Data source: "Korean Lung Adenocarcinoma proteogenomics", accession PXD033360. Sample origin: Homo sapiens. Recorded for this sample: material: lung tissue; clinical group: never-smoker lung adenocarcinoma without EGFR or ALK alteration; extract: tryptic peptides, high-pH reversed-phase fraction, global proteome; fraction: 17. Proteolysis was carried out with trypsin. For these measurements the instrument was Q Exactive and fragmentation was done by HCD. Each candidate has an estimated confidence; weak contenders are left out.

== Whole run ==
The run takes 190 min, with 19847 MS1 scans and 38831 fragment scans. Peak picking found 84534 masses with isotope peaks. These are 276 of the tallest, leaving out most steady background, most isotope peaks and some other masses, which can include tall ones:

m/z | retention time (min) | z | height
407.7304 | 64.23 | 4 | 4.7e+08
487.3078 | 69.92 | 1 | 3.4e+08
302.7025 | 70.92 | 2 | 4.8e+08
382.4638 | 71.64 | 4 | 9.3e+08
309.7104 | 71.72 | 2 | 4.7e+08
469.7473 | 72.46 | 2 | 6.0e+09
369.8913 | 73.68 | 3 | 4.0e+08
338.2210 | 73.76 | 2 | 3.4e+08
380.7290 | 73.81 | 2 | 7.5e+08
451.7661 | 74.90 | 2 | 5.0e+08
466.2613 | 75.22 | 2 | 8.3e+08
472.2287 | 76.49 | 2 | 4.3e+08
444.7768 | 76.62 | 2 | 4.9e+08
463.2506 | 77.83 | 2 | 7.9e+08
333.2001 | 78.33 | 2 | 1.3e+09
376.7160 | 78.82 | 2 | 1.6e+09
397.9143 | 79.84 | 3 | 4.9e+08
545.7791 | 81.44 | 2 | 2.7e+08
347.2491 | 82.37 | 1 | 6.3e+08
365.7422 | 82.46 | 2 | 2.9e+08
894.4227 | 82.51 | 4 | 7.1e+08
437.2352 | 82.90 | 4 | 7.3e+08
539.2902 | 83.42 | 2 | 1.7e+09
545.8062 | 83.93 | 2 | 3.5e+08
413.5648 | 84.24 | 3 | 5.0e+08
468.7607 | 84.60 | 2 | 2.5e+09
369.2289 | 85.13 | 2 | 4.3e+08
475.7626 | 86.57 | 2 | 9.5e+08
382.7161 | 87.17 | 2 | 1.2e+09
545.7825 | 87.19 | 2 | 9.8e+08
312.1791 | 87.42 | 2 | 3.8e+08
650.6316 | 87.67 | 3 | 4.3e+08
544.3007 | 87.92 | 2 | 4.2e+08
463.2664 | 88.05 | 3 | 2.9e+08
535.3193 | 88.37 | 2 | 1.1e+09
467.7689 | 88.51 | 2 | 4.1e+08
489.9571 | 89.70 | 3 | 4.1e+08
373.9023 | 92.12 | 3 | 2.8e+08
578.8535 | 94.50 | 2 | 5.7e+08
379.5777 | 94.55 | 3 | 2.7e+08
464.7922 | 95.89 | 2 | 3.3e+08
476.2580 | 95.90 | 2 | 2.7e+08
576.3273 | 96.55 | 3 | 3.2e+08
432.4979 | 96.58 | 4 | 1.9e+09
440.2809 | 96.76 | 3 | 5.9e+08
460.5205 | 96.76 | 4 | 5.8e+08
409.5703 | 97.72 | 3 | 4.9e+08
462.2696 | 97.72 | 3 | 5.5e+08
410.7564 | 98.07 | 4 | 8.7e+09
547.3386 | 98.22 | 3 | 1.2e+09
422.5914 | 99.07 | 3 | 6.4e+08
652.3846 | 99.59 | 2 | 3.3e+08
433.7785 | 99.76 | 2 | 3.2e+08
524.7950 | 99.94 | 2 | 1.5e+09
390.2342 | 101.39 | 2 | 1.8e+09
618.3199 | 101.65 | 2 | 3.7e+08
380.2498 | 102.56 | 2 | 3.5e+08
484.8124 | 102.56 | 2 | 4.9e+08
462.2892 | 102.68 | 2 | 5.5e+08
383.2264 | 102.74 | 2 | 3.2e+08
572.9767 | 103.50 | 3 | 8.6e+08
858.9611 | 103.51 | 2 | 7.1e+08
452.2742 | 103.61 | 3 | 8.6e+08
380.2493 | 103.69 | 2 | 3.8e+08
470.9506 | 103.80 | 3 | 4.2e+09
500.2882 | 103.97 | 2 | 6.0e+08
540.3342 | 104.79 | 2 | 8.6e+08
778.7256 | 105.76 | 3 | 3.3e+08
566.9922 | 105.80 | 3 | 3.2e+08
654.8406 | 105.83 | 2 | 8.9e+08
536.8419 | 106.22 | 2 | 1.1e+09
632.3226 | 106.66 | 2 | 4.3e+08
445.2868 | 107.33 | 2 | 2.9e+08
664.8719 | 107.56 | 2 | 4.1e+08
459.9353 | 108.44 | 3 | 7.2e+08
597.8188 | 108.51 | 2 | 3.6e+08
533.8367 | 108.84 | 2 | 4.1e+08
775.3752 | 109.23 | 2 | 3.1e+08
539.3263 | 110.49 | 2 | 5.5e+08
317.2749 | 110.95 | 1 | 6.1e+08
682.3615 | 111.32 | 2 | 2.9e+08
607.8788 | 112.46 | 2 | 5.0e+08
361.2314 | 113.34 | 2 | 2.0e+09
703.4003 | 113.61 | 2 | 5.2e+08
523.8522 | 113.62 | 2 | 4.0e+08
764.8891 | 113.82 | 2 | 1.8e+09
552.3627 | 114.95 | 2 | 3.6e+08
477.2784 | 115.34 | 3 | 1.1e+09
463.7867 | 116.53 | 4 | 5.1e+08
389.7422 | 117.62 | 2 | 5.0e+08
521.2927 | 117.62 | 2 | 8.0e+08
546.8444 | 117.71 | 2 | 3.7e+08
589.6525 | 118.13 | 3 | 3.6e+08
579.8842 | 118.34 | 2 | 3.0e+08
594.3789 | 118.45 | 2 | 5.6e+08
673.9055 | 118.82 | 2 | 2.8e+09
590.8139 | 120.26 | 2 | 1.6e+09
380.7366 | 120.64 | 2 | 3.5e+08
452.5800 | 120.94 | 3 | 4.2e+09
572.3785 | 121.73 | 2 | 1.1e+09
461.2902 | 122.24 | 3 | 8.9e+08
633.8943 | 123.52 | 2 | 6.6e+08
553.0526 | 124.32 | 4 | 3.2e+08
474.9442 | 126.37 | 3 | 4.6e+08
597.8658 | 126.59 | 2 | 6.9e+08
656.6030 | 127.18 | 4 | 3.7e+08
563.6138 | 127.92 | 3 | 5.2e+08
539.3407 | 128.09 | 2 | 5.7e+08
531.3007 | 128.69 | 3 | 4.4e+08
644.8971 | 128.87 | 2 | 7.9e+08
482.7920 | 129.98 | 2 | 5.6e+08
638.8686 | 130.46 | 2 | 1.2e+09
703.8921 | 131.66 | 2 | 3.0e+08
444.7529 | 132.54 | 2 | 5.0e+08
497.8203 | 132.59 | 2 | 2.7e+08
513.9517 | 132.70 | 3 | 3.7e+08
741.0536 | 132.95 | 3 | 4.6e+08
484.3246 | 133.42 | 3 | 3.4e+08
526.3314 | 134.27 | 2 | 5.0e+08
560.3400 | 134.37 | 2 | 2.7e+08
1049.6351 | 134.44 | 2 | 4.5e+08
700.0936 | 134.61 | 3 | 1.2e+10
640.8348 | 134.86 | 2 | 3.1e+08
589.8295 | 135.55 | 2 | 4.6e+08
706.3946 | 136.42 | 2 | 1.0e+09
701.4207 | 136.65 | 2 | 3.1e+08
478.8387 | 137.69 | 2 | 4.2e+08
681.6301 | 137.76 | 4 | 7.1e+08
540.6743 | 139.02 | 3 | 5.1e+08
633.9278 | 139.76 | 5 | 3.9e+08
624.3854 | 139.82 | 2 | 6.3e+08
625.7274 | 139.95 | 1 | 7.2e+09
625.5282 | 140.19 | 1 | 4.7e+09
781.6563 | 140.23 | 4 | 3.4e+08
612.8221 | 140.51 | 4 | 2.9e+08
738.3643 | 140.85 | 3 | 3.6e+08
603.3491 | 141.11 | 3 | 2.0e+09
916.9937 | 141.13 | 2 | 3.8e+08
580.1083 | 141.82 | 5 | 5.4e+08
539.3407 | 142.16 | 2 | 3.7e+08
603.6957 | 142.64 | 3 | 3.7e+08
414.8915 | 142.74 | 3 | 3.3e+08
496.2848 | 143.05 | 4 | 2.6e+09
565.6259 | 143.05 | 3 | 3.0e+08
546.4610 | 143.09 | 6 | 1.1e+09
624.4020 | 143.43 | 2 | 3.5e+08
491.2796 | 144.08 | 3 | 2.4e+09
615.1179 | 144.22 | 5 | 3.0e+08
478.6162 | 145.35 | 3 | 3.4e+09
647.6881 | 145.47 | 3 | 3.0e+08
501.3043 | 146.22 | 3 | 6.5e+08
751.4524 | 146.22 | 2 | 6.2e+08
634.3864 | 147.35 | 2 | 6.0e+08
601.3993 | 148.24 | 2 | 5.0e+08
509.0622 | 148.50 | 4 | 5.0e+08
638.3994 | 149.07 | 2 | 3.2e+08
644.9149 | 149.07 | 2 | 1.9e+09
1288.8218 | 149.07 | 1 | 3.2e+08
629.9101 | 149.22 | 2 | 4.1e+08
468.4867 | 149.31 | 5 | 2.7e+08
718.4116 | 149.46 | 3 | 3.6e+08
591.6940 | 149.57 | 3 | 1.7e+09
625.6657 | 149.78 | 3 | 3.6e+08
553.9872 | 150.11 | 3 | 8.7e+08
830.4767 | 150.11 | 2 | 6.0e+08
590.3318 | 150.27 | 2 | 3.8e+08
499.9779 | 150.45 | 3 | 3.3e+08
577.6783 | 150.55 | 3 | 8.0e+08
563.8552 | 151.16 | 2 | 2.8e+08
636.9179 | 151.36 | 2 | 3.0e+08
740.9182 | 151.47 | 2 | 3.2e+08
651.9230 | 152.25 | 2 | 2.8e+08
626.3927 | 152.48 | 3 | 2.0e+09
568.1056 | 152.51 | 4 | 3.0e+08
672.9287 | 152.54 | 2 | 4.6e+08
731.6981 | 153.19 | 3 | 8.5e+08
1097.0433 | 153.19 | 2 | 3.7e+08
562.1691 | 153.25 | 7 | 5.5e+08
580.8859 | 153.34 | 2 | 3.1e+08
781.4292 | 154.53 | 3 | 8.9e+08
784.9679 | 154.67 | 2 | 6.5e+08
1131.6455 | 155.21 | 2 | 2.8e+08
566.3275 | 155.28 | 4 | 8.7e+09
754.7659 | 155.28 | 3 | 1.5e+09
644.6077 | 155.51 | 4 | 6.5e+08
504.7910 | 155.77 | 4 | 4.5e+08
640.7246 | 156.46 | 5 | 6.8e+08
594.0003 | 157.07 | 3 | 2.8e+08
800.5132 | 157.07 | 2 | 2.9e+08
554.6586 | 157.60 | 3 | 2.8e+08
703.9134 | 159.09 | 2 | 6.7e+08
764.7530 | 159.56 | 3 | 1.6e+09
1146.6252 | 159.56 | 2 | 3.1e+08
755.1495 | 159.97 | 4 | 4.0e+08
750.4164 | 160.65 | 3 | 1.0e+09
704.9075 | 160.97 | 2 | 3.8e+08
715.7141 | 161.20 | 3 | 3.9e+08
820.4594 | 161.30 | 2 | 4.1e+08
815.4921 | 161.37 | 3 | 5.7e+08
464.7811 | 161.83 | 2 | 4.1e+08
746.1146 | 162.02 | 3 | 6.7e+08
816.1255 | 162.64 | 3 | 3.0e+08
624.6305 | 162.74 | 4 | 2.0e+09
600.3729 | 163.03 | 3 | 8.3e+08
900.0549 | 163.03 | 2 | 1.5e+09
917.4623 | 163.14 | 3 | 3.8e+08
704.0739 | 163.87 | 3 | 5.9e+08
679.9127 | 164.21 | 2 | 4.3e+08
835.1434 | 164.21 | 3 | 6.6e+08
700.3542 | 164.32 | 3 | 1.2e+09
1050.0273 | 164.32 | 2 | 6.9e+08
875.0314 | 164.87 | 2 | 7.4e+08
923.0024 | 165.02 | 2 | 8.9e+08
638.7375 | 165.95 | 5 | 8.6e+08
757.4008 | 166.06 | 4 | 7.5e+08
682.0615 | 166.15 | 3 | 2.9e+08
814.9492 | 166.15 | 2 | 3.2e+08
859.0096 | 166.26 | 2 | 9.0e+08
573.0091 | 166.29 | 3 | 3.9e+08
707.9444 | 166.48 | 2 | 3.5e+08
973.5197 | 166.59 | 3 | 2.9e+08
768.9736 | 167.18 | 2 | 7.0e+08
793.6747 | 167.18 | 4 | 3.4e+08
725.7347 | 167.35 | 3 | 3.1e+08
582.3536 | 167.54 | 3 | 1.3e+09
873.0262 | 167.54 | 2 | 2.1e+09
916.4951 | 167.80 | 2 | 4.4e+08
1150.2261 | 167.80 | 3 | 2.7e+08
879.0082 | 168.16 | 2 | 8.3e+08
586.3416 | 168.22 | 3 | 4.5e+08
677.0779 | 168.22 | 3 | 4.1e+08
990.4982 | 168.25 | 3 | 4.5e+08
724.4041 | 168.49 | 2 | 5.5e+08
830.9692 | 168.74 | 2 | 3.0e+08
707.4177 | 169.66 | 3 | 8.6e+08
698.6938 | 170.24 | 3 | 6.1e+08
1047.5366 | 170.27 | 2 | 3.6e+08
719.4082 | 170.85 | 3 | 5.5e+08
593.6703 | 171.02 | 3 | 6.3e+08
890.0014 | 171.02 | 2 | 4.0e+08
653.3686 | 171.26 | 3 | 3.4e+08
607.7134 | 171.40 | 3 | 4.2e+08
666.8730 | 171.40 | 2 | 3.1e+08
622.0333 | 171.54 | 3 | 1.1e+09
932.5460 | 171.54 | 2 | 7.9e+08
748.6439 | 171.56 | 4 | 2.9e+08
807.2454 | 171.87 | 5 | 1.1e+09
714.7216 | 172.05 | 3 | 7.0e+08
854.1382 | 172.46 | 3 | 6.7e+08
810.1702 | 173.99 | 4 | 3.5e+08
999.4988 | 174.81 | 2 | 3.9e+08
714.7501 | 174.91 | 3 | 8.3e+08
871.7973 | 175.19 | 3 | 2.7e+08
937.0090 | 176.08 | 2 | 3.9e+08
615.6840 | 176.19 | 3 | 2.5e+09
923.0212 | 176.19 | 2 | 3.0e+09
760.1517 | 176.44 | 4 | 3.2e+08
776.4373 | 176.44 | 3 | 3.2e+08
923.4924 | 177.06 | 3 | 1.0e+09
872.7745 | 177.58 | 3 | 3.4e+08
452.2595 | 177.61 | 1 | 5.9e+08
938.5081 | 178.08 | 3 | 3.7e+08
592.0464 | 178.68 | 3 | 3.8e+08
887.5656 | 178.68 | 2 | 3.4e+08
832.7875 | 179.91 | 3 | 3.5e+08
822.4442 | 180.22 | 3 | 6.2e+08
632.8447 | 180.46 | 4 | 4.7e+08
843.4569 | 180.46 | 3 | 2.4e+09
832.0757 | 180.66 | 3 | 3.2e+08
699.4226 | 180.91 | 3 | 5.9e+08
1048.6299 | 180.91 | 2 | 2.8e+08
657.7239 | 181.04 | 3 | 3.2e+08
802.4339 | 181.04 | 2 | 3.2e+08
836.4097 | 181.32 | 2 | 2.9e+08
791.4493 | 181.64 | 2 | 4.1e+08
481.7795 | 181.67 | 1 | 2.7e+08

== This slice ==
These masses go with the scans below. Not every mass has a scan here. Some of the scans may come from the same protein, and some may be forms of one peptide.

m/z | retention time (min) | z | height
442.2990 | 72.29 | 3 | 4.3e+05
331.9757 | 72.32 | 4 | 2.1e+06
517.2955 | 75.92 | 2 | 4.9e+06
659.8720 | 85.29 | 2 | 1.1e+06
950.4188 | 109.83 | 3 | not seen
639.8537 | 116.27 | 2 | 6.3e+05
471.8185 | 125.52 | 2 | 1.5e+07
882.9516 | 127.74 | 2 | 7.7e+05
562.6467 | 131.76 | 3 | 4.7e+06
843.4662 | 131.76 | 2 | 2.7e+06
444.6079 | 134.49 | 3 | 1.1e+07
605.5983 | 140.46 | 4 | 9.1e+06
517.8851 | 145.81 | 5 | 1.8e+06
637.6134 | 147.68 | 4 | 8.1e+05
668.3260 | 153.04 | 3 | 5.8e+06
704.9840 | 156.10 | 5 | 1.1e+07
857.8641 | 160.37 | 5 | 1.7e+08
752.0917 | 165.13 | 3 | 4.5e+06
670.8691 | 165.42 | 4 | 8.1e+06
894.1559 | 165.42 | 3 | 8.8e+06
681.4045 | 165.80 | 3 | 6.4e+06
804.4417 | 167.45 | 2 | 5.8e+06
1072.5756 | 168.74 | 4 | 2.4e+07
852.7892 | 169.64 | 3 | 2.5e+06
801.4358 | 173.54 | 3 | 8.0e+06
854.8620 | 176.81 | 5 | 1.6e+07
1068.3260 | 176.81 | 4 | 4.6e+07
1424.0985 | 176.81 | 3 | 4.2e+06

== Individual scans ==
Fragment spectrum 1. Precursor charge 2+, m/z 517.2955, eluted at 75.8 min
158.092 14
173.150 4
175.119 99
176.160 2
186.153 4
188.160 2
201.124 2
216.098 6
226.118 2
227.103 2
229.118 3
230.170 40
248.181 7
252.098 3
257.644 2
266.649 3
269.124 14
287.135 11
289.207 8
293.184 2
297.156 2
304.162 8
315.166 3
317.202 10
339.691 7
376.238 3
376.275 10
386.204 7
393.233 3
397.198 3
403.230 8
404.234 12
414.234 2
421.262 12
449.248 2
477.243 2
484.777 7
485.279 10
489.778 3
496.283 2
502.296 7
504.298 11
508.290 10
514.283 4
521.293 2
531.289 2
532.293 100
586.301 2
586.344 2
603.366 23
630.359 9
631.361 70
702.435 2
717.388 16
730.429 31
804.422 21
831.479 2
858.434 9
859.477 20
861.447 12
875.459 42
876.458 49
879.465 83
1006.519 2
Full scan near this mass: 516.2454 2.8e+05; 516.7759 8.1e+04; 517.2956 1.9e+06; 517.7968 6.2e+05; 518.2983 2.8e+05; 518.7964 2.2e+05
Fragment assignments:
y1+	175.119
y2+	304.162
y3+	403.230
y4+	502.296
y5+	630.359
y6+	717.388
b1+	317.202
b2+	404.234
b3+	532.293
b4+	631.361
b5+	730.429
b6+	859.477
y1-NH3+	158.092
y2-NH3+	287.135
y3-NH3+	386.204
b3-H2O+	514.283
a1+	289.207
a2+	376.238
a3+	504.298
a4+	603.366
a5+	702.435
a6+	831.479
precursor-H2O++	508.290
int(VE-CO)	201.124
int(SQ)	216.098
int(VE)	229.118
int(SQV-H2O)	297.156
int(SQV)	315.166
int(SQVV)	414.234
cleaved tag	230.170
Candidates, best first:
1) (+229.16)-SSQVVER | secure, 99%

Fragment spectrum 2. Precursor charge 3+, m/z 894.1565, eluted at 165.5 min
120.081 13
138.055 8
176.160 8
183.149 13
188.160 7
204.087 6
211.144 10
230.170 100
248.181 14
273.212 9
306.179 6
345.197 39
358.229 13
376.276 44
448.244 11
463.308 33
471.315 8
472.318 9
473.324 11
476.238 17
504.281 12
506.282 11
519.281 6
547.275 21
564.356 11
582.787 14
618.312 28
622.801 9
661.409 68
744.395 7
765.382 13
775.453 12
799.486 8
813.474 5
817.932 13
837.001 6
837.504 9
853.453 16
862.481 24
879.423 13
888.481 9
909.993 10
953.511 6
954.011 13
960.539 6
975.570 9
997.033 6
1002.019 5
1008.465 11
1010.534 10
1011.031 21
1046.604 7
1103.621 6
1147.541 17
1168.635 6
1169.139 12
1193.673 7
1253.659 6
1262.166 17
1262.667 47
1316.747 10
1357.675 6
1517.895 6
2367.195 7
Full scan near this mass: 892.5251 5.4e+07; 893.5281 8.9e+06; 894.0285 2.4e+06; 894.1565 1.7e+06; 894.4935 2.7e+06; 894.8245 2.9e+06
Fragment assignments:
y1+	376.276
y2+	463.308
y3+	564.356
y4+	661.409
y5+	775.453
y6+	862.481
y7+	975.570
y8+	1046.604
y9+	1193.673
y13++	837.001
y19++	1168.635
b1+	345.197
b2+	476.238
b3+	547.275
b4+	618.312
b5+	765.382
b6+	879.423
b7+	1008.465
b8++	582.787
b11++	744.395
b12++	817.932
b13++	853.453
b14++	909.993
b15++	953.511
b16++	1010.534
b8-NH3+	1147.541
b9-NH3++	622.801
b10-NH3+	1357.675
b16-NH3++	1002.019
a2+	448.244
a3+	519.281
precursor-NH3+++	888.481
int(PI-CO)	183.149
int(PI)	211.144
imm F	120.081
cleaved tag	230.170
y13++ isotope	837.504
b15++ isotope	954.011
b16++ isotope	1011.031
y19++ isotope	1169.139
Candidates, best first:
1) (+229.16)-DMAAFNERPIIFALSNPTSK(+229.16) | secure, 99%

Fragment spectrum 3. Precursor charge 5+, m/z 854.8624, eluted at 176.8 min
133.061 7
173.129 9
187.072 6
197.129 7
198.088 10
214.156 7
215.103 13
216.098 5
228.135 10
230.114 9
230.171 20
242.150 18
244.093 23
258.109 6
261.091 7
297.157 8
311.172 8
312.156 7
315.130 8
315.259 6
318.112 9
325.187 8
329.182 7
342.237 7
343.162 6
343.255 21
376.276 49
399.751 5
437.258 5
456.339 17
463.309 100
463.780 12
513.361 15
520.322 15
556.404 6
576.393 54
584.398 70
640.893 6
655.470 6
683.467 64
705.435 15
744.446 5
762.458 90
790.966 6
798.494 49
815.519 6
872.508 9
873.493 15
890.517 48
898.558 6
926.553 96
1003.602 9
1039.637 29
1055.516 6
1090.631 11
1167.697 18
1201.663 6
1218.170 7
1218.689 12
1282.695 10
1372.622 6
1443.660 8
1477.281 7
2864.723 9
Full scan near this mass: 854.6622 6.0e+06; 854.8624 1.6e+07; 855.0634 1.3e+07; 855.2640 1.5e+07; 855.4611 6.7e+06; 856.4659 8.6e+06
Fragment assignments:
y1+	376.276
y2+	463.309
y3+	576.393
y4+	705.435
y5+	762.458
y6+	890.517
y7+	1003.602
y8+	1090.631
y9+	1218.689
b1+	343.255
b2+	456.339
b3+	513.361
b4+	584.398
b5+	683.467
b6+	798.494
b7+	926.553
b8+	1039.637
b9+	1167.697
b20++	1218.170
b21++	1282.695
y5-H2O+	744.446
y6-H2O+	872.508
y6-NH3+	873.493
y9-NH3+	1201.663
a1+	315.259
a4+	556.404
a5+	655.470
a7+	898.558
int(EG)	187.072
int(QS-H2O)	198.088
int(QI-CO)	214.156
int(VD)	215.103
int(QS)	216.098
int(VQ)	228.135
int(TQ)	230.114
int(QI)	242.150
int(DQ)	244.093
int(EGA)	258.109
int(EM)	261.091
int(QSI-H2O)	311.172
int(QGE)	315.130
int(MEG)	318.112
int(QSI)	329.182
int(VDQ)	343.162
cleaved tag	230.171
Candidates, best first:
1) (+229.16)-IIGAVDQIQLTQAQLEERQAEMEGAVQSIQGELSK(+229.16) via the M+1 peak | secure, 99%

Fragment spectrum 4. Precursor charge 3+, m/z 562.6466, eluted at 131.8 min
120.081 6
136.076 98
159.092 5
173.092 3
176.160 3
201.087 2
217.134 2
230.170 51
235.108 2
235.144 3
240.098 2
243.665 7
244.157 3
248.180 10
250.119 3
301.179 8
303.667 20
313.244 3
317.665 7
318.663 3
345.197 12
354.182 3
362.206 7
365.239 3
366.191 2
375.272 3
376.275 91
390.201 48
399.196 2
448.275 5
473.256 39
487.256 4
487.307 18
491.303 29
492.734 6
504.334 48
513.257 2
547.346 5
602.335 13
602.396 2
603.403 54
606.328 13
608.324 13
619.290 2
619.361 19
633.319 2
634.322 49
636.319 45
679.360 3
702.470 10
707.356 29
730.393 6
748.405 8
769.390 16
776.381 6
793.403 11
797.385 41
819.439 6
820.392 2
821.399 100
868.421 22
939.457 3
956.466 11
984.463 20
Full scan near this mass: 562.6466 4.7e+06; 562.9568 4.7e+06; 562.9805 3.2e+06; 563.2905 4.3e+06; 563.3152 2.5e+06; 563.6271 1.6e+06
Fragment assignments:
y1+	376.275
y2+	504.334
y3+	603.403
y4+	702.470
b1+	345.197
b2+	473.256
b3+	636.319
b4+	707.356
b5+	821.399
b6+	984.463
y2-NH3+	487.307
y2-NH3++	244.157
b3-NH3+	619.290
a3+	608.324
a4+	679.360
a5+	793.403
a6+	956.466
int(YA)	235.108
int(YVV)	362.206
imm Y	136.076
cleaved tag	230.170
Candidates, best first:
1) (+229.16)-DQYANYVVQK(+229.16) | secure, 99%

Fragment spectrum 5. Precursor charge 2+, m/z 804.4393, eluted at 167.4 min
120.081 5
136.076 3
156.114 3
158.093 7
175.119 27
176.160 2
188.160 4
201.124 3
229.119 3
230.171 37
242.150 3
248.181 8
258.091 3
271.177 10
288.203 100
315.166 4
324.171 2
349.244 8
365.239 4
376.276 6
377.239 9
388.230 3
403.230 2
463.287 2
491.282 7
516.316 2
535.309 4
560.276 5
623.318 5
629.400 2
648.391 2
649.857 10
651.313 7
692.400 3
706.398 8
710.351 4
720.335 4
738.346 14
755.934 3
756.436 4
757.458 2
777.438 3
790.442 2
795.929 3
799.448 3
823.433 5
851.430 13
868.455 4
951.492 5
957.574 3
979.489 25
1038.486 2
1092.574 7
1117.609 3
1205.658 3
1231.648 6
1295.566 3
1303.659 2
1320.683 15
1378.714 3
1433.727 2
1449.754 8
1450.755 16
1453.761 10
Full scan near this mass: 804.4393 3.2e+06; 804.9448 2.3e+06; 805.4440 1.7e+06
Fragment assignments:
y1+	175.119
y2+	288.203
y3+	403.230
y4+	516.316
y5+	629.400
y6+	757.458
y8+	957.574
y9+	1117.609
y10+	1231.648
b1+	377.239
b2+	491.282
b3+	651.313
b4+	738.346
b5+	851.430
b6+	979.489
b7+	1092.574
b8+	1205.658
b9+	1320.683
y1-NH3+	158.093
y2-NH3+	271.177
b4-H2O+	720.335
b9-NH3+	1303.659
a1+	349.244
a2+	463.287
a3+	623.318
a4+	710.351
a5+	823.433
a6+	951.492
precursor-NH3++	795.929
int(SL)	201.124
int(LD)	229.119
int(LQ)	242.150
imm F	120.081
cleaved tag	230.171
Candidates, best first:
1) (+229.16)-FNC(+57.02)SLQILDLR | secure, 99%

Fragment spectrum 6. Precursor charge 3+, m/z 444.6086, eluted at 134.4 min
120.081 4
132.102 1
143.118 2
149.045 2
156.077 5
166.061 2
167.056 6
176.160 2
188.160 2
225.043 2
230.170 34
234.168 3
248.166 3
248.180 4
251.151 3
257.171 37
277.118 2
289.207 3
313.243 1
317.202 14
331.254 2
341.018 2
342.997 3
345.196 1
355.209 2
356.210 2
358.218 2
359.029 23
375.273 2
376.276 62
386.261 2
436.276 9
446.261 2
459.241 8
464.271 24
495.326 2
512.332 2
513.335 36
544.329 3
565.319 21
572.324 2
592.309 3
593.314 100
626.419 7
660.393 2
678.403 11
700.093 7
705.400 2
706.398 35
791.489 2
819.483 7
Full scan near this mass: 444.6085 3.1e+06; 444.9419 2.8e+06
Fragment assignments:
y1+	376.276
y2+	513.335
y2++	257.171
y3+	626.419
b1+	317.202
b2+	464.271
b3+	593.314
b4+	706.398
b5+	819.483
y2-H2O+	495.326
b2-H2O+	446.261
a1+	289.207
a2+	436.276
a3+	565.319
a4+	678.403
a5+	791.489
int(LH)	251.151
int(FE)	277.118
imm F	120.081
cleaved tag	230.170
Candidates, best first:
1) (+229.16)-SFELLHK(+229.16) | secure, 99%

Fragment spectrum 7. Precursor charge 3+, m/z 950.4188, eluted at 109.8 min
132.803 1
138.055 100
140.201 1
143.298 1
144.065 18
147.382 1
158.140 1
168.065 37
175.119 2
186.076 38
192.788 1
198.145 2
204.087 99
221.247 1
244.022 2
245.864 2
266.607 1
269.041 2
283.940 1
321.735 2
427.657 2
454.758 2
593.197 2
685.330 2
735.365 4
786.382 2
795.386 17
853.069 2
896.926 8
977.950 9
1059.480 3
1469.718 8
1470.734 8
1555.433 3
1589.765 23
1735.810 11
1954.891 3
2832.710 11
Fragment assignments: no ion series assigned
Candidates, best first: unassigned

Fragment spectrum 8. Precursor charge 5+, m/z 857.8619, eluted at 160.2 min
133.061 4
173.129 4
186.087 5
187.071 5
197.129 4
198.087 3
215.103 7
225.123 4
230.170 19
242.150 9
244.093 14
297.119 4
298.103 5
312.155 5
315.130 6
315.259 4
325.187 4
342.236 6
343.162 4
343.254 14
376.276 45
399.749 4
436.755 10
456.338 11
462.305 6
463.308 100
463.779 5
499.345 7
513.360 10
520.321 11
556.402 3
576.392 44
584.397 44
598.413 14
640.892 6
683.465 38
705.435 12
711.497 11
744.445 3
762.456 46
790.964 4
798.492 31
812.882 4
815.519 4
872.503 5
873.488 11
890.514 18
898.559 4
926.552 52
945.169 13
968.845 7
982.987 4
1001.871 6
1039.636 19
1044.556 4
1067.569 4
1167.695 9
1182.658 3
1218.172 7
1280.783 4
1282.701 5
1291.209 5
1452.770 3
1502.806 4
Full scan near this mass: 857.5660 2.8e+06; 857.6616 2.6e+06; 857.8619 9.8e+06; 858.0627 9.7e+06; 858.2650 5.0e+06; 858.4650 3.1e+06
Fragment assignments:
y1+	376.276
y2+	463.308
y3+	576.392
y4+	705.435
y5+	762.456
y6+	890.514
b1+	343.254
b2+	456.338
b3+	513.360
b4+	584.397
b5+	683.465
b6+	798.492
b7+	926.552
b8+	1039.636
b9+	1167.695
b10+	1280.783
b19++	1182.658
b20++	1218.172
b21++	1282.701
y5-H2O+	744.445
y6-H2O+	872.503
y6-NH3+	873.488
y6-H2O++	436.755
a1+	315.259
a4+	556.402
a7+	898.559
int(QG)	186.087
int(EG)	187.071
int(VD)	215.103
int(QI)	242.150
int(DQ)	244.093
int(QGE-H2O)	297.119
int(QGE)	315.130
int(VDQ)	343.162
cleaved tag	230.170
Candidates, best first:
1) (+229.16)-IIGAVDQIQLTQAQLEERQAEM(+15.99)EGAVQSIQGELSK(+229.16) | secure, 99%

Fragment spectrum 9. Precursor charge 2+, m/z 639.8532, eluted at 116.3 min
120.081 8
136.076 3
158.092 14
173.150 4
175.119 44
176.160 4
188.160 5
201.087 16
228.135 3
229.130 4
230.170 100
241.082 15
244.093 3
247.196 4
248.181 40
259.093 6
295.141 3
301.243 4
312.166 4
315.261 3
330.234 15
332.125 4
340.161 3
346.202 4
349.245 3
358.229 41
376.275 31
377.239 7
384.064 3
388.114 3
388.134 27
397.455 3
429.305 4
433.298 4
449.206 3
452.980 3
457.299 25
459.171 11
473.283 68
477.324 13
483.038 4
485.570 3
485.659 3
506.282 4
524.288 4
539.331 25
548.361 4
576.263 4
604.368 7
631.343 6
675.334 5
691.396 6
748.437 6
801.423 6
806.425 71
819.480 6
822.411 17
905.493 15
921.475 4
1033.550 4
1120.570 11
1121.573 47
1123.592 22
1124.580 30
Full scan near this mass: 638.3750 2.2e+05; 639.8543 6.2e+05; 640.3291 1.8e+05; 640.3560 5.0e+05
Fragment assignments:
y1+	175.119
y4+	473.283
y7+	822.411
y8+	921.475
b1+	358.229
b2+	457.299
b3+	604.368
b4+	691.396
b5+	806.425
b6+	905.493
b7+	1033.550
y1-NH3+	158.092
y2-NH3+	229.130
a1+	330.234
a2+	429.305
precursor-NH3++	631.343
int(VQ)	228.135
int(VFSD)	449.206
imm F	120.081
cleaved tag	230.170
Candidates, best first:
1) (+229.16)-QVFSDVQAR | secure, 99%

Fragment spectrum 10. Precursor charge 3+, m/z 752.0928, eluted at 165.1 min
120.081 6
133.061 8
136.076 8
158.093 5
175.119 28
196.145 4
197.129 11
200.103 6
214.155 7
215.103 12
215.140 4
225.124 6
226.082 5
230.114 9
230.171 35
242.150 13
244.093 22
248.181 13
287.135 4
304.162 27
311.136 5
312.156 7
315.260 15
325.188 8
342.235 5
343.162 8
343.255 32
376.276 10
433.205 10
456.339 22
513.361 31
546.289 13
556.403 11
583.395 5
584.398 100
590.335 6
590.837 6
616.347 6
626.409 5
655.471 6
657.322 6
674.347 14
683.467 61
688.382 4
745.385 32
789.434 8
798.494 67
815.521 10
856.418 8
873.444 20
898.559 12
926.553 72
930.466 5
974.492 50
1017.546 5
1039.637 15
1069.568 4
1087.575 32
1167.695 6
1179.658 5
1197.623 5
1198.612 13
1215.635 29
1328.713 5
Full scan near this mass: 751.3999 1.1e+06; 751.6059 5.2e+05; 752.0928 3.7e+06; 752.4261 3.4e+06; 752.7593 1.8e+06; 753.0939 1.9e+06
Relative to scan 8, the neutral mass is about 2031.02 Da lighter. The peaks in common include scan 8's b2+, b3+, b4+, b5+, b6+, b7+, b8+ and b9+.
Fragment assignments:
y1+	175.119
y2+	304.162
y3+	433.205
y4+	546.289
y5+	674.347
y6+	745.385
y7+	873.444
y8+	974.492
y9+	1087.575
y10+	1215.635
y11+	1328.713
b1+	343.255
b2+	456.339
b3+	513.361
b4+	584.398
b5+	683.467
b6+	798.494
b7+	926.553
b8+	1039.637
b9+	1167.695
y1-NH3+	158.093
y2-NH3+	287.135
y5-NH3+	657.322
y7-NH3+	856.418
y9-H2O+	1069.568
y10-H2O+	1197.623
y10-NH3+	1198.612
a1+	315.260
a4+	556.403
a5+	655.471
a7+	898.559
int(LT-H2O)	197.129
int(QA)	200.103
int(QI-CO)	214.155
int(VD)	215.103
int(LT)	215.140
int(TQ)	230.114
int(QI)	242.150
int(DQ)	244.093
int(VDQ)	343.162
cleaved tag	230.171
Candidates, best first:
1) (+229.16)-IIGAVDQIQLTQAQLEER | secure, 99%

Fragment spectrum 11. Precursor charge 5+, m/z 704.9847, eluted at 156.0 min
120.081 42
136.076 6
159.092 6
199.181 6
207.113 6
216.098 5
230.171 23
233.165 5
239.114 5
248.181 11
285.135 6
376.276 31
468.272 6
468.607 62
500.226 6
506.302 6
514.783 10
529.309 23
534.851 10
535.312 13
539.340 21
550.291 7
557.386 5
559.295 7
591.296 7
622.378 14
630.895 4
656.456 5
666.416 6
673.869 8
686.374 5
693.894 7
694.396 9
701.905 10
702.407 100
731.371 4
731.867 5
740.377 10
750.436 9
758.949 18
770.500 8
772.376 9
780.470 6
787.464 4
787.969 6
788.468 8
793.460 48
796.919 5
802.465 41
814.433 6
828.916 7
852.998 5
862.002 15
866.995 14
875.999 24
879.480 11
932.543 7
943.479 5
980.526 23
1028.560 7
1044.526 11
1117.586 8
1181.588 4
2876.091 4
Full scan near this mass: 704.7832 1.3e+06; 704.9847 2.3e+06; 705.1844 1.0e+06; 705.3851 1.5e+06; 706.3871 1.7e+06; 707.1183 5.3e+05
Fragment assignments:
y1+	376.276
y2+	539.340
y3+	686.374
y4+	814.433
y5+	943.479
y6+	1044.526
y7+	1181.588
y7++	591.296
y10++	772.376
y11++	828.916
b5++	534.851
b8++	702.407
b8+++	468.607
b9++	758.949
b9+++	506.302
b10++	802.465
b10+++	535.312
b11++	875.999
b12++	932.543
y3-CH4SO+	622.378
y5-CH4SO+	879.480
y6-CH4SO+	980.526
y7-CH4SO+	1117.586
y7-CH4SO++	559.295
y10-CH4SO++	740.377
y11-CH4SO++	796.919
b8-NH3++	693.894
b9-NH3++	750.436
b10-H2O++	793.460
b11-H2O++	866.995
int(TN)	216.098
int(HT)	239.114
int(FH)	285.135
int(TNFH)	500.226
imm F	120.081
imm Y	136.076
cleaved tag	230.171
b8-NH3++ isotope	694.396
Candidates, best first:
1) (+229.16)-RK(+229.16)PVEGYDISFLITNFHTEQM(+15.99)YK(+229.16) via the M+1 peak | secure, 99%

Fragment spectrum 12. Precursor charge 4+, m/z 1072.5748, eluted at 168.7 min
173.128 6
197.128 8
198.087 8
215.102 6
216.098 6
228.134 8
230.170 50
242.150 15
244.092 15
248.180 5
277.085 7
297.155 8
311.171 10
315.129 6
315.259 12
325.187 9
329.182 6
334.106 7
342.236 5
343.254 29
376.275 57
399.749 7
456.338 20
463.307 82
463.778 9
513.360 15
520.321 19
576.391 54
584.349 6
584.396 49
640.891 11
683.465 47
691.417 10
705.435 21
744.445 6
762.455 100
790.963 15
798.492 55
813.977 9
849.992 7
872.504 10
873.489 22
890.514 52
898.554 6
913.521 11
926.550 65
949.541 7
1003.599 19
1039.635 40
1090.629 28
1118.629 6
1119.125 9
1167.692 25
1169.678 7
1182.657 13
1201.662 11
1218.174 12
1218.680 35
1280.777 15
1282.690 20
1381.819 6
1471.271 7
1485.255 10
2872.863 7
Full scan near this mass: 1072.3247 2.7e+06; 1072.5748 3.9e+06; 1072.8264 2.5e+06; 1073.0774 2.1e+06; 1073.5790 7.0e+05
Fragment assignments:
y1+	376.275
y2+	463.307
y3+	576.391
y4+	705.435
y5+	762.455
y6+	890.514
y7+	1003.599
y8+	1090.629
y9+	1218.680
b1+	343.254
b2+	456.338
b3+	513.360
b4+	584.396
b5+	683.465
b6+	798.492
b7+	926.550
b8+	1039.635
b9+	1167.692
b10+	1280.777
b11+	1381.819
b18++	1118.629
b19++	1182.657
b20++	1218.174
b21++	1282.690
y5-H2O+	744.445
y6-H2O+	872.504
y6-NH3+	873.489
y9-NH3+	1201.662
a1+	315.259
a7+	898.554
int(QS-H2O)	198.087
int(VD)	215.102
int(QS)	216.098
int(VQ)	228.134
int(QI)	242.150
int(DQ)	244.092
int(EM(+15.99))	277.085
int(QSI-H2O)	311.171
int(QGE)	315.129
int(QSI)	329.182
int(M(+15.99)EG)	334.106
cleaved tag	230.170
b18++ isotope	1119.125
Candidates, best first:
1) (+229.16)-IIGAVDQIQLTQAQLEERQAEM(+15.99)EGAVQSIQGELSK(+229.16) via the M+2 peak | secure, 99%

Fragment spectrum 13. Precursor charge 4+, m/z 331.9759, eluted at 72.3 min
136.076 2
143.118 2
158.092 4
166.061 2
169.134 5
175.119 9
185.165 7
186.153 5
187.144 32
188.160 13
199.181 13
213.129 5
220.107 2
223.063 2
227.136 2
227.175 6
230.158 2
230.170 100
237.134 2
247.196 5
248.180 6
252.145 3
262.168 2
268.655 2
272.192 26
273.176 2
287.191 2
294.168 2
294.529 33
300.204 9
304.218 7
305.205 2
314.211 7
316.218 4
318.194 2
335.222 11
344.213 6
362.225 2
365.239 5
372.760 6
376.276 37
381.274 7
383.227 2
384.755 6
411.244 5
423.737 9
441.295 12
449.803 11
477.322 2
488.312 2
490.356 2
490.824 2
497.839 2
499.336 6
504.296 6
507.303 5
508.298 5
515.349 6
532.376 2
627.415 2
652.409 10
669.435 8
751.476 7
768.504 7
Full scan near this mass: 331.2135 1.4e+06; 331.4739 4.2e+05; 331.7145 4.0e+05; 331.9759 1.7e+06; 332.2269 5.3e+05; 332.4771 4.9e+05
Fragment assignments:
y1+	376.276
y2+	532.376
y3+	669.435
y3++	335.222
y4+	768.504
y4++	384.755
y5++	441.295
y6++	497.839
y2-NH3+	515.349
y3-NH3+	652.409
y4-NH3+	751.476
cleaved tag	230.170
Candidates, best first:
1) (+229.16)-TLLVHRK(+229.16) | secure, 99%

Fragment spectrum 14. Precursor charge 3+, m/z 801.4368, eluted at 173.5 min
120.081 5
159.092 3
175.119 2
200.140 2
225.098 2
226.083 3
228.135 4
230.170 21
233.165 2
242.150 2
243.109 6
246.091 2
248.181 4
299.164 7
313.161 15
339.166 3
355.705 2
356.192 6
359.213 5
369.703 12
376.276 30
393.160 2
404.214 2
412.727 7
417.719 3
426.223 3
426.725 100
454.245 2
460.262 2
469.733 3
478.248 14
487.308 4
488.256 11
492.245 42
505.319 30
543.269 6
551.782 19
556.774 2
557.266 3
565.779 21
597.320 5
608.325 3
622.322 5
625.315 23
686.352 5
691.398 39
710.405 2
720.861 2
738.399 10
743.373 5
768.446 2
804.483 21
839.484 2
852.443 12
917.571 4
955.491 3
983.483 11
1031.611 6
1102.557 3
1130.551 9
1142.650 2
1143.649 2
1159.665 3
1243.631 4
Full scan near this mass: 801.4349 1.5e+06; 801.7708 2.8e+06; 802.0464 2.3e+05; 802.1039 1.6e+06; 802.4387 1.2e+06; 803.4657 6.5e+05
Fragment assignments:
y1+	376.276
y2+	505.319
y3+	691.398
y4+	804.483
y5+	917.571
y6+	1031.611
y7+	1159.665
b1+	359.213
b2+	488.256
b3+	625.315
b3++	313.161
b4+	738.399
b4++	369.703
b5+	852.443
b5++	426.725
b6+	983.483
b6++	492.245
b7+	1130.551
b7++	565.779
b8+	1243.631
b8++	622.322
b9++	686.352
b10++	743.373
y2-H2O+	487.308
y7-NH3+	1142.650
b5-H2O++	417.719
b7-H2O++	556.774
b7-NH3++	557.266
a2+	460.262
a3+	597.320
a4+	710.405
a6+	955.491
a7+	1102.557
int(LN-CO)	200.140
int(LN)	228.135
int(IQ)	242.150
int(QN)	243.109
int(NM)	246.091
int(IQN)	356.192
int(NMF)	393.160
imm F	120.081
imm W	159.092
cleaved tag	230.170
y7-NH3+ isotope	1143.649
Candidates, best first:
1) (+229.16)-EEHLNMFIQNLLWEK(+229.16) | secure, 99%

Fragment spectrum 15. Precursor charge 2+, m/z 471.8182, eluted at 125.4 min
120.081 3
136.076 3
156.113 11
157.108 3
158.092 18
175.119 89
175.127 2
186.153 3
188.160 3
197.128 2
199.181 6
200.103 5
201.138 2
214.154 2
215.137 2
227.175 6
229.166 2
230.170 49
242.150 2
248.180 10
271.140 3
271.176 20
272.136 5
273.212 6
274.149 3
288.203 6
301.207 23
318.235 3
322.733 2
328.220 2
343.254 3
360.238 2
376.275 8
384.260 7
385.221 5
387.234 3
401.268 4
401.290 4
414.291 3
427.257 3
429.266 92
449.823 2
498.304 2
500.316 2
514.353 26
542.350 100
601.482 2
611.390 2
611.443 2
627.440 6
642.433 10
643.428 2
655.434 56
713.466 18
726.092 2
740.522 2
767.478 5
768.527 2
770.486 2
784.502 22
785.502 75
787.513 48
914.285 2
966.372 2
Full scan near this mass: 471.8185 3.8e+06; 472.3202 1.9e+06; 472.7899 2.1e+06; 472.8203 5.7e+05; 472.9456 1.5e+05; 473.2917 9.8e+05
Fragment assignments:
y1+	175.119
y2+	288.203
y3+	401.290
y6+	642.433
b1+	301.207
b3+	429.266
b4+	542.350
b5+	655.434
y1-H2O+	157.108
y1-NH3+	158.092
y2-NH3+	271.176
y3-NH3+	384.260
a1+	273.212
a3+	401.268
a4+	514.353
a5+	627.440
int(LL-CO)	199.181
int(LL)	227.175
int(AGL)	242.150
cleaved tag	230.170
Candidates, best first:
1) (+229.16)-AAGLLIR | uncertain, 45%
2) (+229.16)-AAGLLLR | outside chance, 5%
3) (+229.16)-AAGILLR | outside chance, 5%
4) other | uncertain, 45%
I/L variants: identical fragment masses.

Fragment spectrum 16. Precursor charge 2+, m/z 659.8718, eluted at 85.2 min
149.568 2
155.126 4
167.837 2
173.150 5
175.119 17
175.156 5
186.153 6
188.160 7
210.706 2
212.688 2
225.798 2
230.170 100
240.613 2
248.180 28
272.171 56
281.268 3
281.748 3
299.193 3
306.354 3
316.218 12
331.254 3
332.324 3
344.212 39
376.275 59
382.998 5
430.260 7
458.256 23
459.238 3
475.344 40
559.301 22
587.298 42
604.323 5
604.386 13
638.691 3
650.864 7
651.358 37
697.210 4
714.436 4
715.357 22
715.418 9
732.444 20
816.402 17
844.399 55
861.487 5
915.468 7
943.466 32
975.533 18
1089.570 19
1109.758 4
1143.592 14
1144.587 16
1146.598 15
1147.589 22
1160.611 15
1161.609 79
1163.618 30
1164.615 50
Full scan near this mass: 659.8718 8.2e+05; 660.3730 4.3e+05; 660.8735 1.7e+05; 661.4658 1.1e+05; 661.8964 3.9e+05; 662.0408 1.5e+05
Fragment assignments:
y1+	376.275
y2+	475.344
y3+	604.386
y4+	732.444
y5+	861.487
y6+	975.533
b1+	344.212
b2+	458.256
b3+	587.298
b4+	715.357
b5+	844.399
b6+	943.466
y4-H2O+	714.436
y4-NH3+	715.418
a1+	316.218
a2+	430.260
a3+	559.301
a5+	816.402
a6+	915.468
precursor-H2O++	650.864
precursor-NH3++	651.358
cleaved tag	230.170
Candidates, best first:
1) (+229.16)-NNEQEVK(+229.16) | secure, 99%

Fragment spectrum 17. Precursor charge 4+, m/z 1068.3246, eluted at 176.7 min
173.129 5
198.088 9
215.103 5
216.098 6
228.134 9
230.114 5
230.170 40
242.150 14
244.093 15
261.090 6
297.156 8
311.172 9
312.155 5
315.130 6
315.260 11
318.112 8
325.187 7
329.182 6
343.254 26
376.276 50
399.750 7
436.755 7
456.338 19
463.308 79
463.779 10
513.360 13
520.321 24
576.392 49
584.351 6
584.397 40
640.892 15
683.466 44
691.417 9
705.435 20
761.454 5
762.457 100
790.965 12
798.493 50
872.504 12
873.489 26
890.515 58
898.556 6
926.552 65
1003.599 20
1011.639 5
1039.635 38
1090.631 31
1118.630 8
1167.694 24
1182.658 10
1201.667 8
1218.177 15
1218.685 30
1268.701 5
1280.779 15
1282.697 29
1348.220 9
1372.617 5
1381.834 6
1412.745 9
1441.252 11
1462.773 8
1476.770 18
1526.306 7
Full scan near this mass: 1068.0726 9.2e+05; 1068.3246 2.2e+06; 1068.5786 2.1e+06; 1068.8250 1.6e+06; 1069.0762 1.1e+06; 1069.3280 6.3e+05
Fragment assignments:
y1+	376.276
y2+	463.308
y3+	576.392
y4+	705.435
y5+	762.457
y6+	890.515
y7+	1003.599
y8+	1090.631
y9+	1218.685
b1+	343.254
b2+	456.338
b3+	513.360
b4+	584.397
b5+	683.466
b6+	798.493
b7+	926.552
b8+	1039.635
b9+	1167.694
b10+	1280.779
b11+	1381.834
b18++	1118.630
b19++	1182.658
b20++	1218.177
b21++	1282.697
b22++	1348.220
b23++	1412.745
b24++	1441.252
b25++	1476.770
b26++	1526.306
y6-H2O+	872.504
y6-NH3+	873.489
y6-H2O++	436.755
y9-NH3+	1201.667
a1+	315.260
a7+	898.556
a8+	1011.639
int(QS-H2O)	198.088
int(VD)	215.103
int(QS)	216.098
int(VQ)	228.134
int(TQ)	230.114
int(QI)	242.150
int(DQ)	244.093
int(EM)	261.090
int(QSI-H2O)	311.172
int(QGE)	315.130
int(MEG)	318.112
int(QSI)	329.182
cleaved tag	230.170
Candidates, best first:
1) (+229.16)-IIGAVDQIQLTQAQLEERQAEMEGAVQSIQGELSK(+229.16) via the M+1 peak | secure, 99%

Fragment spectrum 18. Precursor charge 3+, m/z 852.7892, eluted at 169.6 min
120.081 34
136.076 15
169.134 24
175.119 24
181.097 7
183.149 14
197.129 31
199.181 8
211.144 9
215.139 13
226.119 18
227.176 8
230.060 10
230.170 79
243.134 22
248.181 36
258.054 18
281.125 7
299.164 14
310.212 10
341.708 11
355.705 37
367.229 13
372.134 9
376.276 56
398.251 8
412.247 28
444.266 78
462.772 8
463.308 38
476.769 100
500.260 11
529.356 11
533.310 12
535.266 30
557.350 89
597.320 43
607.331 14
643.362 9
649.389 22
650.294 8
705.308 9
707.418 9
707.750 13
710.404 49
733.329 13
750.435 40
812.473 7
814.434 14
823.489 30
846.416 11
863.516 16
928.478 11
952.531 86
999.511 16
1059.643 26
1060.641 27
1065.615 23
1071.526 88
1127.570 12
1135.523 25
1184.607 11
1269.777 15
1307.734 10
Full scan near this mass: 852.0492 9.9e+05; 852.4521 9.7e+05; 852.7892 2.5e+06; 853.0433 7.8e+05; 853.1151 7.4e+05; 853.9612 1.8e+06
Fragment assignments:
y1+	175.119
y4+	535.266
y5+	650.294
y9+	1135.523
b1+	367.229
b3+	597.320
b3++	299.164
b4+	710.404
b4++	355.705
b5+	823.489
b5++	412.247
b6+	952.531
b6++	476.769
b7+	1065.615
b7++	533.310
b9+	1307.734
y6-CH4SO+	733.329
y7-CH4SO+	846.416
y9-CH4SO+	1071.526
y10-CH4SO+	1184.607
b11-H2O++	750.435
cleaved tag	230.170
Candidates, best first:
1) (+229.16)-HTEILEILEIPQLM(+15.99)DTC(+57.02)VR via the M+1 peak | probable, 90%
2) (+229.16)-HTEILEILEIP(+15.99)QLMDTC(+57.02)VR via the M+1 peak | outside chance, 5%
The site of the modification is ambiguous.

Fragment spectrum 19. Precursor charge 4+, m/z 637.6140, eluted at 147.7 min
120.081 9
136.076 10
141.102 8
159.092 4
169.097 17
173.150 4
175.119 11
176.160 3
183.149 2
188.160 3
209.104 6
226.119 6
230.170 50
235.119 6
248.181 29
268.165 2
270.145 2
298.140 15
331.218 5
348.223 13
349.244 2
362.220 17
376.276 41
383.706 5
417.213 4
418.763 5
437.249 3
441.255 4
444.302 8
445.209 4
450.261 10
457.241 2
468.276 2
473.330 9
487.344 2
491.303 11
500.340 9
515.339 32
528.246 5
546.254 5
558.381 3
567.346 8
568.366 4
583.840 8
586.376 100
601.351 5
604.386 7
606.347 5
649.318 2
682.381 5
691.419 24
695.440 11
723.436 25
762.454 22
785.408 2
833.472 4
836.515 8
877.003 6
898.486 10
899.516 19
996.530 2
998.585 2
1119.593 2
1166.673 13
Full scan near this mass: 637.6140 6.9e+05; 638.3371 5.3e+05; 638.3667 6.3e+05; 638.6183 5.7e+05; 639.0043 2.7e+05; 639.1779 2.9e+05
Fragment assignments:
y1+	376.276
y2+	491.303
y3+	604.386
y4+	691.419
y5+	762.454
y6+	899.516
y6++	450.261
y7+	998.585
y9+	1166.673
y9++	583.840
b1+	331.218
b2+	444.302
b3+	515.339
b4+	586.376
b5+	723.436
b5++	362.220
b6+	836.515
b6++	418.763
y6-H2O++	441.255
b4-H2O+	568.366
b11-H2O++	682.381
a3+	487.344
a4+	558.381
a5+	695.440
int(PA-CO)	141.102
int(PA)	169.097
int(AH)	209.104
int(PAV)	268.165
int(TPA)	270.145
int(PAE)	298.140
int(FTPA)	417.213
int(PAEF)	445.209
int(PAEFT)	546.254
imm F	120.081
cleaved tag	230.170
Candidates, best first:
1) (+229.16)-TLAAHLPAEFTPAVHASLDK(+229.16) | secure, 99%

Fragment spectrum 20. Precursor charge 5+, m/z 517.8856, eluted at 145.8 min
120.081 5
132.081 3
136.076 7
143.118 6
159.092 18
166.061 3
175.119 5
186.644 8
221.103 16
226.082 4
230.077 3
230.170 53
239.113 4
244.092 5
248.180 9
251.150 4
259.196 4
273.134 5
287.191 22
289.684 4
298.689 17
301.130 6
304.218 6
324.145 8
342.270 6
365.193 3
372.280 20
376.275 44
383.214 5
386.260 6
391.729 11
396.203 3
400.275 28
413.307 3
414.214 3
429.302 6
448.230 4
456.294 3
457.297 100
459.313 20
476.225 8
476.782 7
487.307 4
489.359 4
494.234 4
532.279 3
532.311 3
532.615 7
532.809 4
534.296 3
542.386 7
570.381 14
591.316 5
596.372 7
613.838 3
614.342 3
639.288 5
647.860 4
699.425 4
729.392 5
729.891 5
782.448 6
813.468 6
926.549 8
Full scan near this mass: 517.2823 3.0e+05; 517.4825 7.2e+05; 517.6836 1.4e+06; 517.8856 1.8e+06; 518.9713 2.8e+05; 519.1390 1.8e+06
Fragment assignments:
y1+	376.275
b1+	287.191
b2+	400.275
b3+	457.297
b4+	570.381
b5+	699.425
b6+	813.468
b7+	926.549
b8++	532.311
b9++	613.838
y2-CH4SO+	459.313
y3-CH4SO+	596.372
y4-CH4SO+	782.448
a1+	259.196
a2+	372.280
a3+	429.302
a4+	542.386
int(EN-H2O)	226.082
int(ND)	230.077
int(EN)	244.092
int(IH)	251.150
int(HY-CO)	273.134
int(HY)	301.130
int(WH)	324.145
int(NIH)	365.193
int(IHY)	414.214
int(ENIH)	494.234
imm Y	136.076
imm W	159.092
cleaved tag	230.170
b8++ isotope	532.809
b9++ isotope	614.342
Candidates, best first:
1) (+229.16)-GIGIENIHYLNDGLWHM(+15.99)K(+229.16) via the M+1 peak | probable, 85%
2) other | outside chance, 15%

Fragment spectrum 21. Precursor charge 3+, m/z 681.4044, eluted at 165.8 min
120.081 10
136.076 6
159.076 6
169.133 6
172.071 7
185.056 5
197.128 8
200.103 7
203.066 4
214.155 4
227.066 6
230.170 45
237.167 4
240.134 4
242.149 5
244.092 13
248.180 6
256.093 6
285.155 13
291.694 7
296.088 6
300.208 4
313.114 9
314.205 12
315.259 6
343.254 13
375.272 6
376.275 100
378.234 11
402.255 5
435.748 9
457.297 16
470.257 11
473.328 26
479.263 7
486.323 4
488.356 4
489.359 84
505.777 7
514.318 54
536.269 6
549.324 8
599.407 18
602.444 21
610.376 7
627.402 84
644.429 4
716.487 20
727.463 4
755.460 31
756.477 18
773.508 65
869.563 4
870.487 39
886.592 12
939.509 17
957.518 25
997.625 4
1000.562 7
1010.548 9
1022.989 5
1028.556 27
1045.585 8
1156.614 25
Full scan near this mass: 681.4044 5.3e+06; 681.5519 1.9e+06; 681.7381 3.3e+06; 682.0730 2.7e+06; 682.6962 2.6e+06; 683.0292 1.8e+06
Fragment assignments:
y1+	376.275
y2+	489.359
y3+	602.444
y4+	716.487
y5+	773.508
y6+	886.592
b1+	343.254
b2+	457.297
b3+	514.318
b4+	627.402
b5+	755.460
b6+	870.487
b7+	957.518
b8+	1028.556
b9+	1156.614
y5-NH3+	756.477
y6-NH3+	869.563
y7-NH3+	997.625
b4-NH3+	610.376
b7-H2O+	939.509
b8-H2O+	1010.548
a1+	315.259
a3+	486.323
a4+	599.407
a5+	727.463
a8+	1000.562
int(SA)	159.076
int(NG)	172.071
int(DS-H2O)	185.056
int(AQ)	200.103
int(DS)	203.066
int(LQ-CO)	214.155
int(LQ)	242.149
int(QD)	244.092
int(NGL)	285.155
cleaved tag	230.170
Candidates, best first:
1) (+229.16)-LNGLQDSAQLGNLLK(+229.16) | secure, 99%

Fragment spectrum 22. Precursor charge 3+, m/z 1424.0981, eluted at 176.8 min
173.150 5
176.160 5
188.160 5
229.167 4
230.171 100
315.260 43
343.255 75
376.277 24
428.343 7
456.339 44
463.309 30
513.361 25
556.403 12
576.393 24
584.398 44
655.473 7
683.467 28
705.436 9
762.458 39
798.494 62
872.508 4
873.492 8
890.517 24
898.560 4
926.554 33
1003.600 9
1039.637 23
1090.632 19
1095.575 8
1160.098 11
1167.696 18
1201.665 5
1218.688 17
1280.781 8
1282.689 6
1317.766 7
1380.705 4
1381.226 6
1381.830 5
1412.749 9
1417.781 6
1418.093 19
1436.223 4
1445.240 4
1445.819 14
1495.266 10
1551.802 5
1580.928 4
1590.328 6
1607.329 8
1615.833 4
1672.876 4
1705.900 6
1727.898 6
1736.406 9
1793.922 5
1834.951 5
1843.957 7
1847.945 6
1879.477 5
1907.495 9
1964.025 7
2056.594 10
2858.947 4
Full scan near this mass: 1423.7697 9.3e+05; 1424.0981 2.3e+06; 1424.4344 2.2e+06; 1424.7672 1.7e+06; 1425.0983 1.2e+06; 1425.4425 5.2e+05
Fragment assignments:
y1+	376.277
y2+	463.309
y3+	576.393
y4+	705.436
y5+	762.458
y6+	890.517
y7+	1003.600
y8+	1090.632
y9+	1218.688
y10+	1317.766
y12+	1445.819
y14+	1705.900
y15+	1834.951
y18++	1095.575
y19++	1160.098
y23++	1380.705
y25++	1495.266
y26++	1551.802
y27++	1615.833
y29++	1736.406
y30++	1793.922
y33++	1907.495
y34++	1964.025
b1+	343.255
b2+	456.339
b3+	513.361
b4+	584.398
b5+	683.467
b6+	798.494
b7+	926.554
b8+	1039.637
b9+	1167.696
b10+	1280.781
b11+	1381.830
b13+	1580.928
b21++	1282.689
b23++	1412.749
b27++	1590.328
y6-H2O+	872.508
y6-NH3+	873.492
y9-NH3+	1201.665
y24-NH3++	1436.223
y27-NH3++	1607.329
y29-NH3++	1727.898
a1+	315.260
a2+	428.343
a4+	556.403
a5+	655.473
a7+	898.560
precursor-NH3+++	1418.093
cleaved tag	230.171
Candidates, best first:
1) (+229.16)-IIGAVDQIQLTQAQLEERQAEMEGAVQSIQGELSK(+229.16) via the M+1 peak | secure, 99%

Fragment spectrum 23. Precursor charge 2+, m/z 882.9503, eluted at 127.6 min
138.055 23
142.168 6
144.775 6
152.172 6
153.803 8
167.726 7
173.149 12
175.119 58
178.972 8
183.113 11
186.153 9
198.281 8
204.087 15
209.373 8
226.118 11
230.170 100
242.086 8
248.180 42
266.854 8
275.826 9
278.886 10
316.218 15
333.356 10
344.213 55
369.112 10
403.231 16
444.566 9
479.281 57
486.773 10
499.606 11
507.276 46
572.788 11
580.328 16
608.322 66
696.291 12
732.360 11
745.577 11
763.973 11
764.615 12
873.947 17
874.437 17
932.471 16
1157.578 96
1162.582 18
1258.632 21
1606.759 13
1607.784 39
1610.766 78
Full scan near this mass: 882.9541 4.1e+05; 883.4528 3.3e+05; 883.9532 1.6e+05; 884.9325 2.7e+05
Fragment assignments:
y1+	175.119
y3+	403.231
y6+	732.360
y8+	932.471
y10+	1157.578
y11+	1258.632
b1+	344.213
b2+	507.276
b3+	608.322
b8+	1162.582
a1+	316.218
a2+	479.281
a3+	580.328
precursor-H2O++	873.947
precursor-NH3++	874.437
int(PQ)	226.118
cleaved tag	230.170
Candidates, best first:
1) (+229.16)-NYTPQLSEAEVER | secure, 99%

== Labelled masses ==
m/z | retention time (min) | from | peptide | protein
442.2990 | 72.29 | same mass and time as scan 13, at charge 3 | (+229.16)-TLLVHRK(+229.16) | RTCB
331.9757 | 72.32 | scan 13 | (+229.16)-TLLVHRK(+229.16) | RTCB
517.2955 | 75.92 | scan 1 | (+229.16)-SSQVVER | ARPC4
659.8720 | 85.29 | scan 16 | (+229.16)-NNEQEVK(+229.16) | RALGAPB
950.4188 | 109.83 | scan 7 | unlabelled | -
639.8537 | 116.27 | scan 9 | (+229.16)-QVFSDVQAR | DMD
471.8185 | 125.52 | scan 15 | (+229.16)-AAGLLIR (only a guess) | RALGAPB (or a close relative), if the peptide is right
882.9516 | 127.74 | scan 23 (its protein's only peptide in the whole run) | (+229.16)-NYTPQLSEAEVER | MMP8 (rests on one peptide)
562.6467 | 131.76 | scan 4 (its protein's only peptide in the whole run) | (+229.16)-DQYANYVVQK(+229.16) | PUM1 (or a close relative) (rests on one peptide)
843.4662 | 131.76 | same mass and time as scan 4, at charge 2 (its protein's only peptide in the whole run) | (+229.16)-DQYANYVVQK(+229.16) | PUM1 (or a close relative) (rests on one peptide)
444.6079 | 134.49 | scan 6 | (+229.16)-SFELLHK(+229.16) | DDB1
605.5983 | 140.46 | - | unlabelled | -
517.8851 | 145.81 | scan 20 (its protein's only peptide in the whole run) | (+229.16)-GIGIENIHYLNDGLWHM(+15.99)K(+229.16) via the M+1 peak | MCTS1 (or a close relative) (rests on one peptide)
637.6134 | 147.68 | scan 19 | (+229.16)-TLAAHLPAEFTPAVHASLDK(+229.16) | HBA1 (or a close relative)
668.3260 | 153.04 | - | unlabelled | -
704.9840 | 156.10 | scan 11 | (+229.16)-RK(+229.16)PVEGYDISFLITNFHTEQM(+15.99)YK(+229.16) via the M+1 peak | ARPC4
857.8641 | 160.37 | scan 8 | (+229.16)-IIGAVDQIQLTQAQLEERQAEM(+15.99)EGAVQSIQGELSK(+229.16) | CAVIN1
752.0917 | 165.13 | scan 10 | (+229.16)-IIGAVDQIQLTQAQLEER | CAVIN1
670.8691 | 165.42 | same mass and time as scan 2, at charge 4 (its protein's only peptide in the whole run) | (+229.16)-DMAAFNERPIIFALSNPTSK(+229.16) | ME1 (rests on one peptide)
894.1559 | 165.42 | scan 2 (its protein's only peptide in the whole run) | (+229.16)-DMAAFNERPIIFALSNPTSK(+229.16) | ME1 (rests on one peptide)
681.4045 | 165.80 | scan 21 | (+229.16)-LNGLQDSAQLGNLLK(+229.16) | PPP1R37
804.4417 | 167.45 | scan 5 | (+229.16)-FNC(+57.02)SLQILDLR | PPP1R37
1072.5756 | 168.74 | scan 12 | (+229.16)-IIGAVDQIQLTQAQLEERQAEM(+15.99)EGAVQSIQGELSK(+229.16) via the M+2 peak | CAVIN1
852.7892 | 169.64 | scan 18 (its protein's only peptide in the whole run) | (+229.16)-HTEILEILEIPQLM(+15.99)DTC(+57.02)VR via the M+1 peak (site uncertain) | COG8 (rests on one peptide)
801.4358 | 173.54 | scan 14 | (+229.16)-EEHLNMFIQNLLWEK(+229.16) | ZNG1A (or a close relative)
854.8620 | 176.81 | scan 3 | (+229.16)-IIGAVDQIQLTQAQLEERQAEMEGAVQSIQGELSK(+229.16) via the M+1 peak | CAVIN1
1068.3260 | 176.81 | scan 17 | (+229.16)-IIGAVDQIQLTQAQLEERQAEMEGAVQSIQGELSK(+229.16) via the M+1 peak | CAVIN1
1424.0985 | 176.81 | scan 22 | (+229.16)-IIGAVDQIQLTQAQLEERQAEMEGAVQSIQGELSK(+229.16) via the M+1 peak | CAVIN1

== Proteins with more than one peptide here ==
- Scans 1 and 11: 2 peptides of Actin-related protein 2/3 complex subunit 4 (ARPC4, P59998). These scans cover residues 26-32 and 106-128 of its 168 residues.
- Scans 3, 8, 10, 12, 17 and 22: 2 peptides of Caveolae-associated protein 1 (CAVIN1, Q6NZI2). These scans cover residues 61-95 of its 390 residues.
- Scans 5 and 21: 2 peptides of Protein phosphatase 1 regulatory subunit 37 (PPP1R37, O75864). These scans cover residues 259-284 of its 691 residues.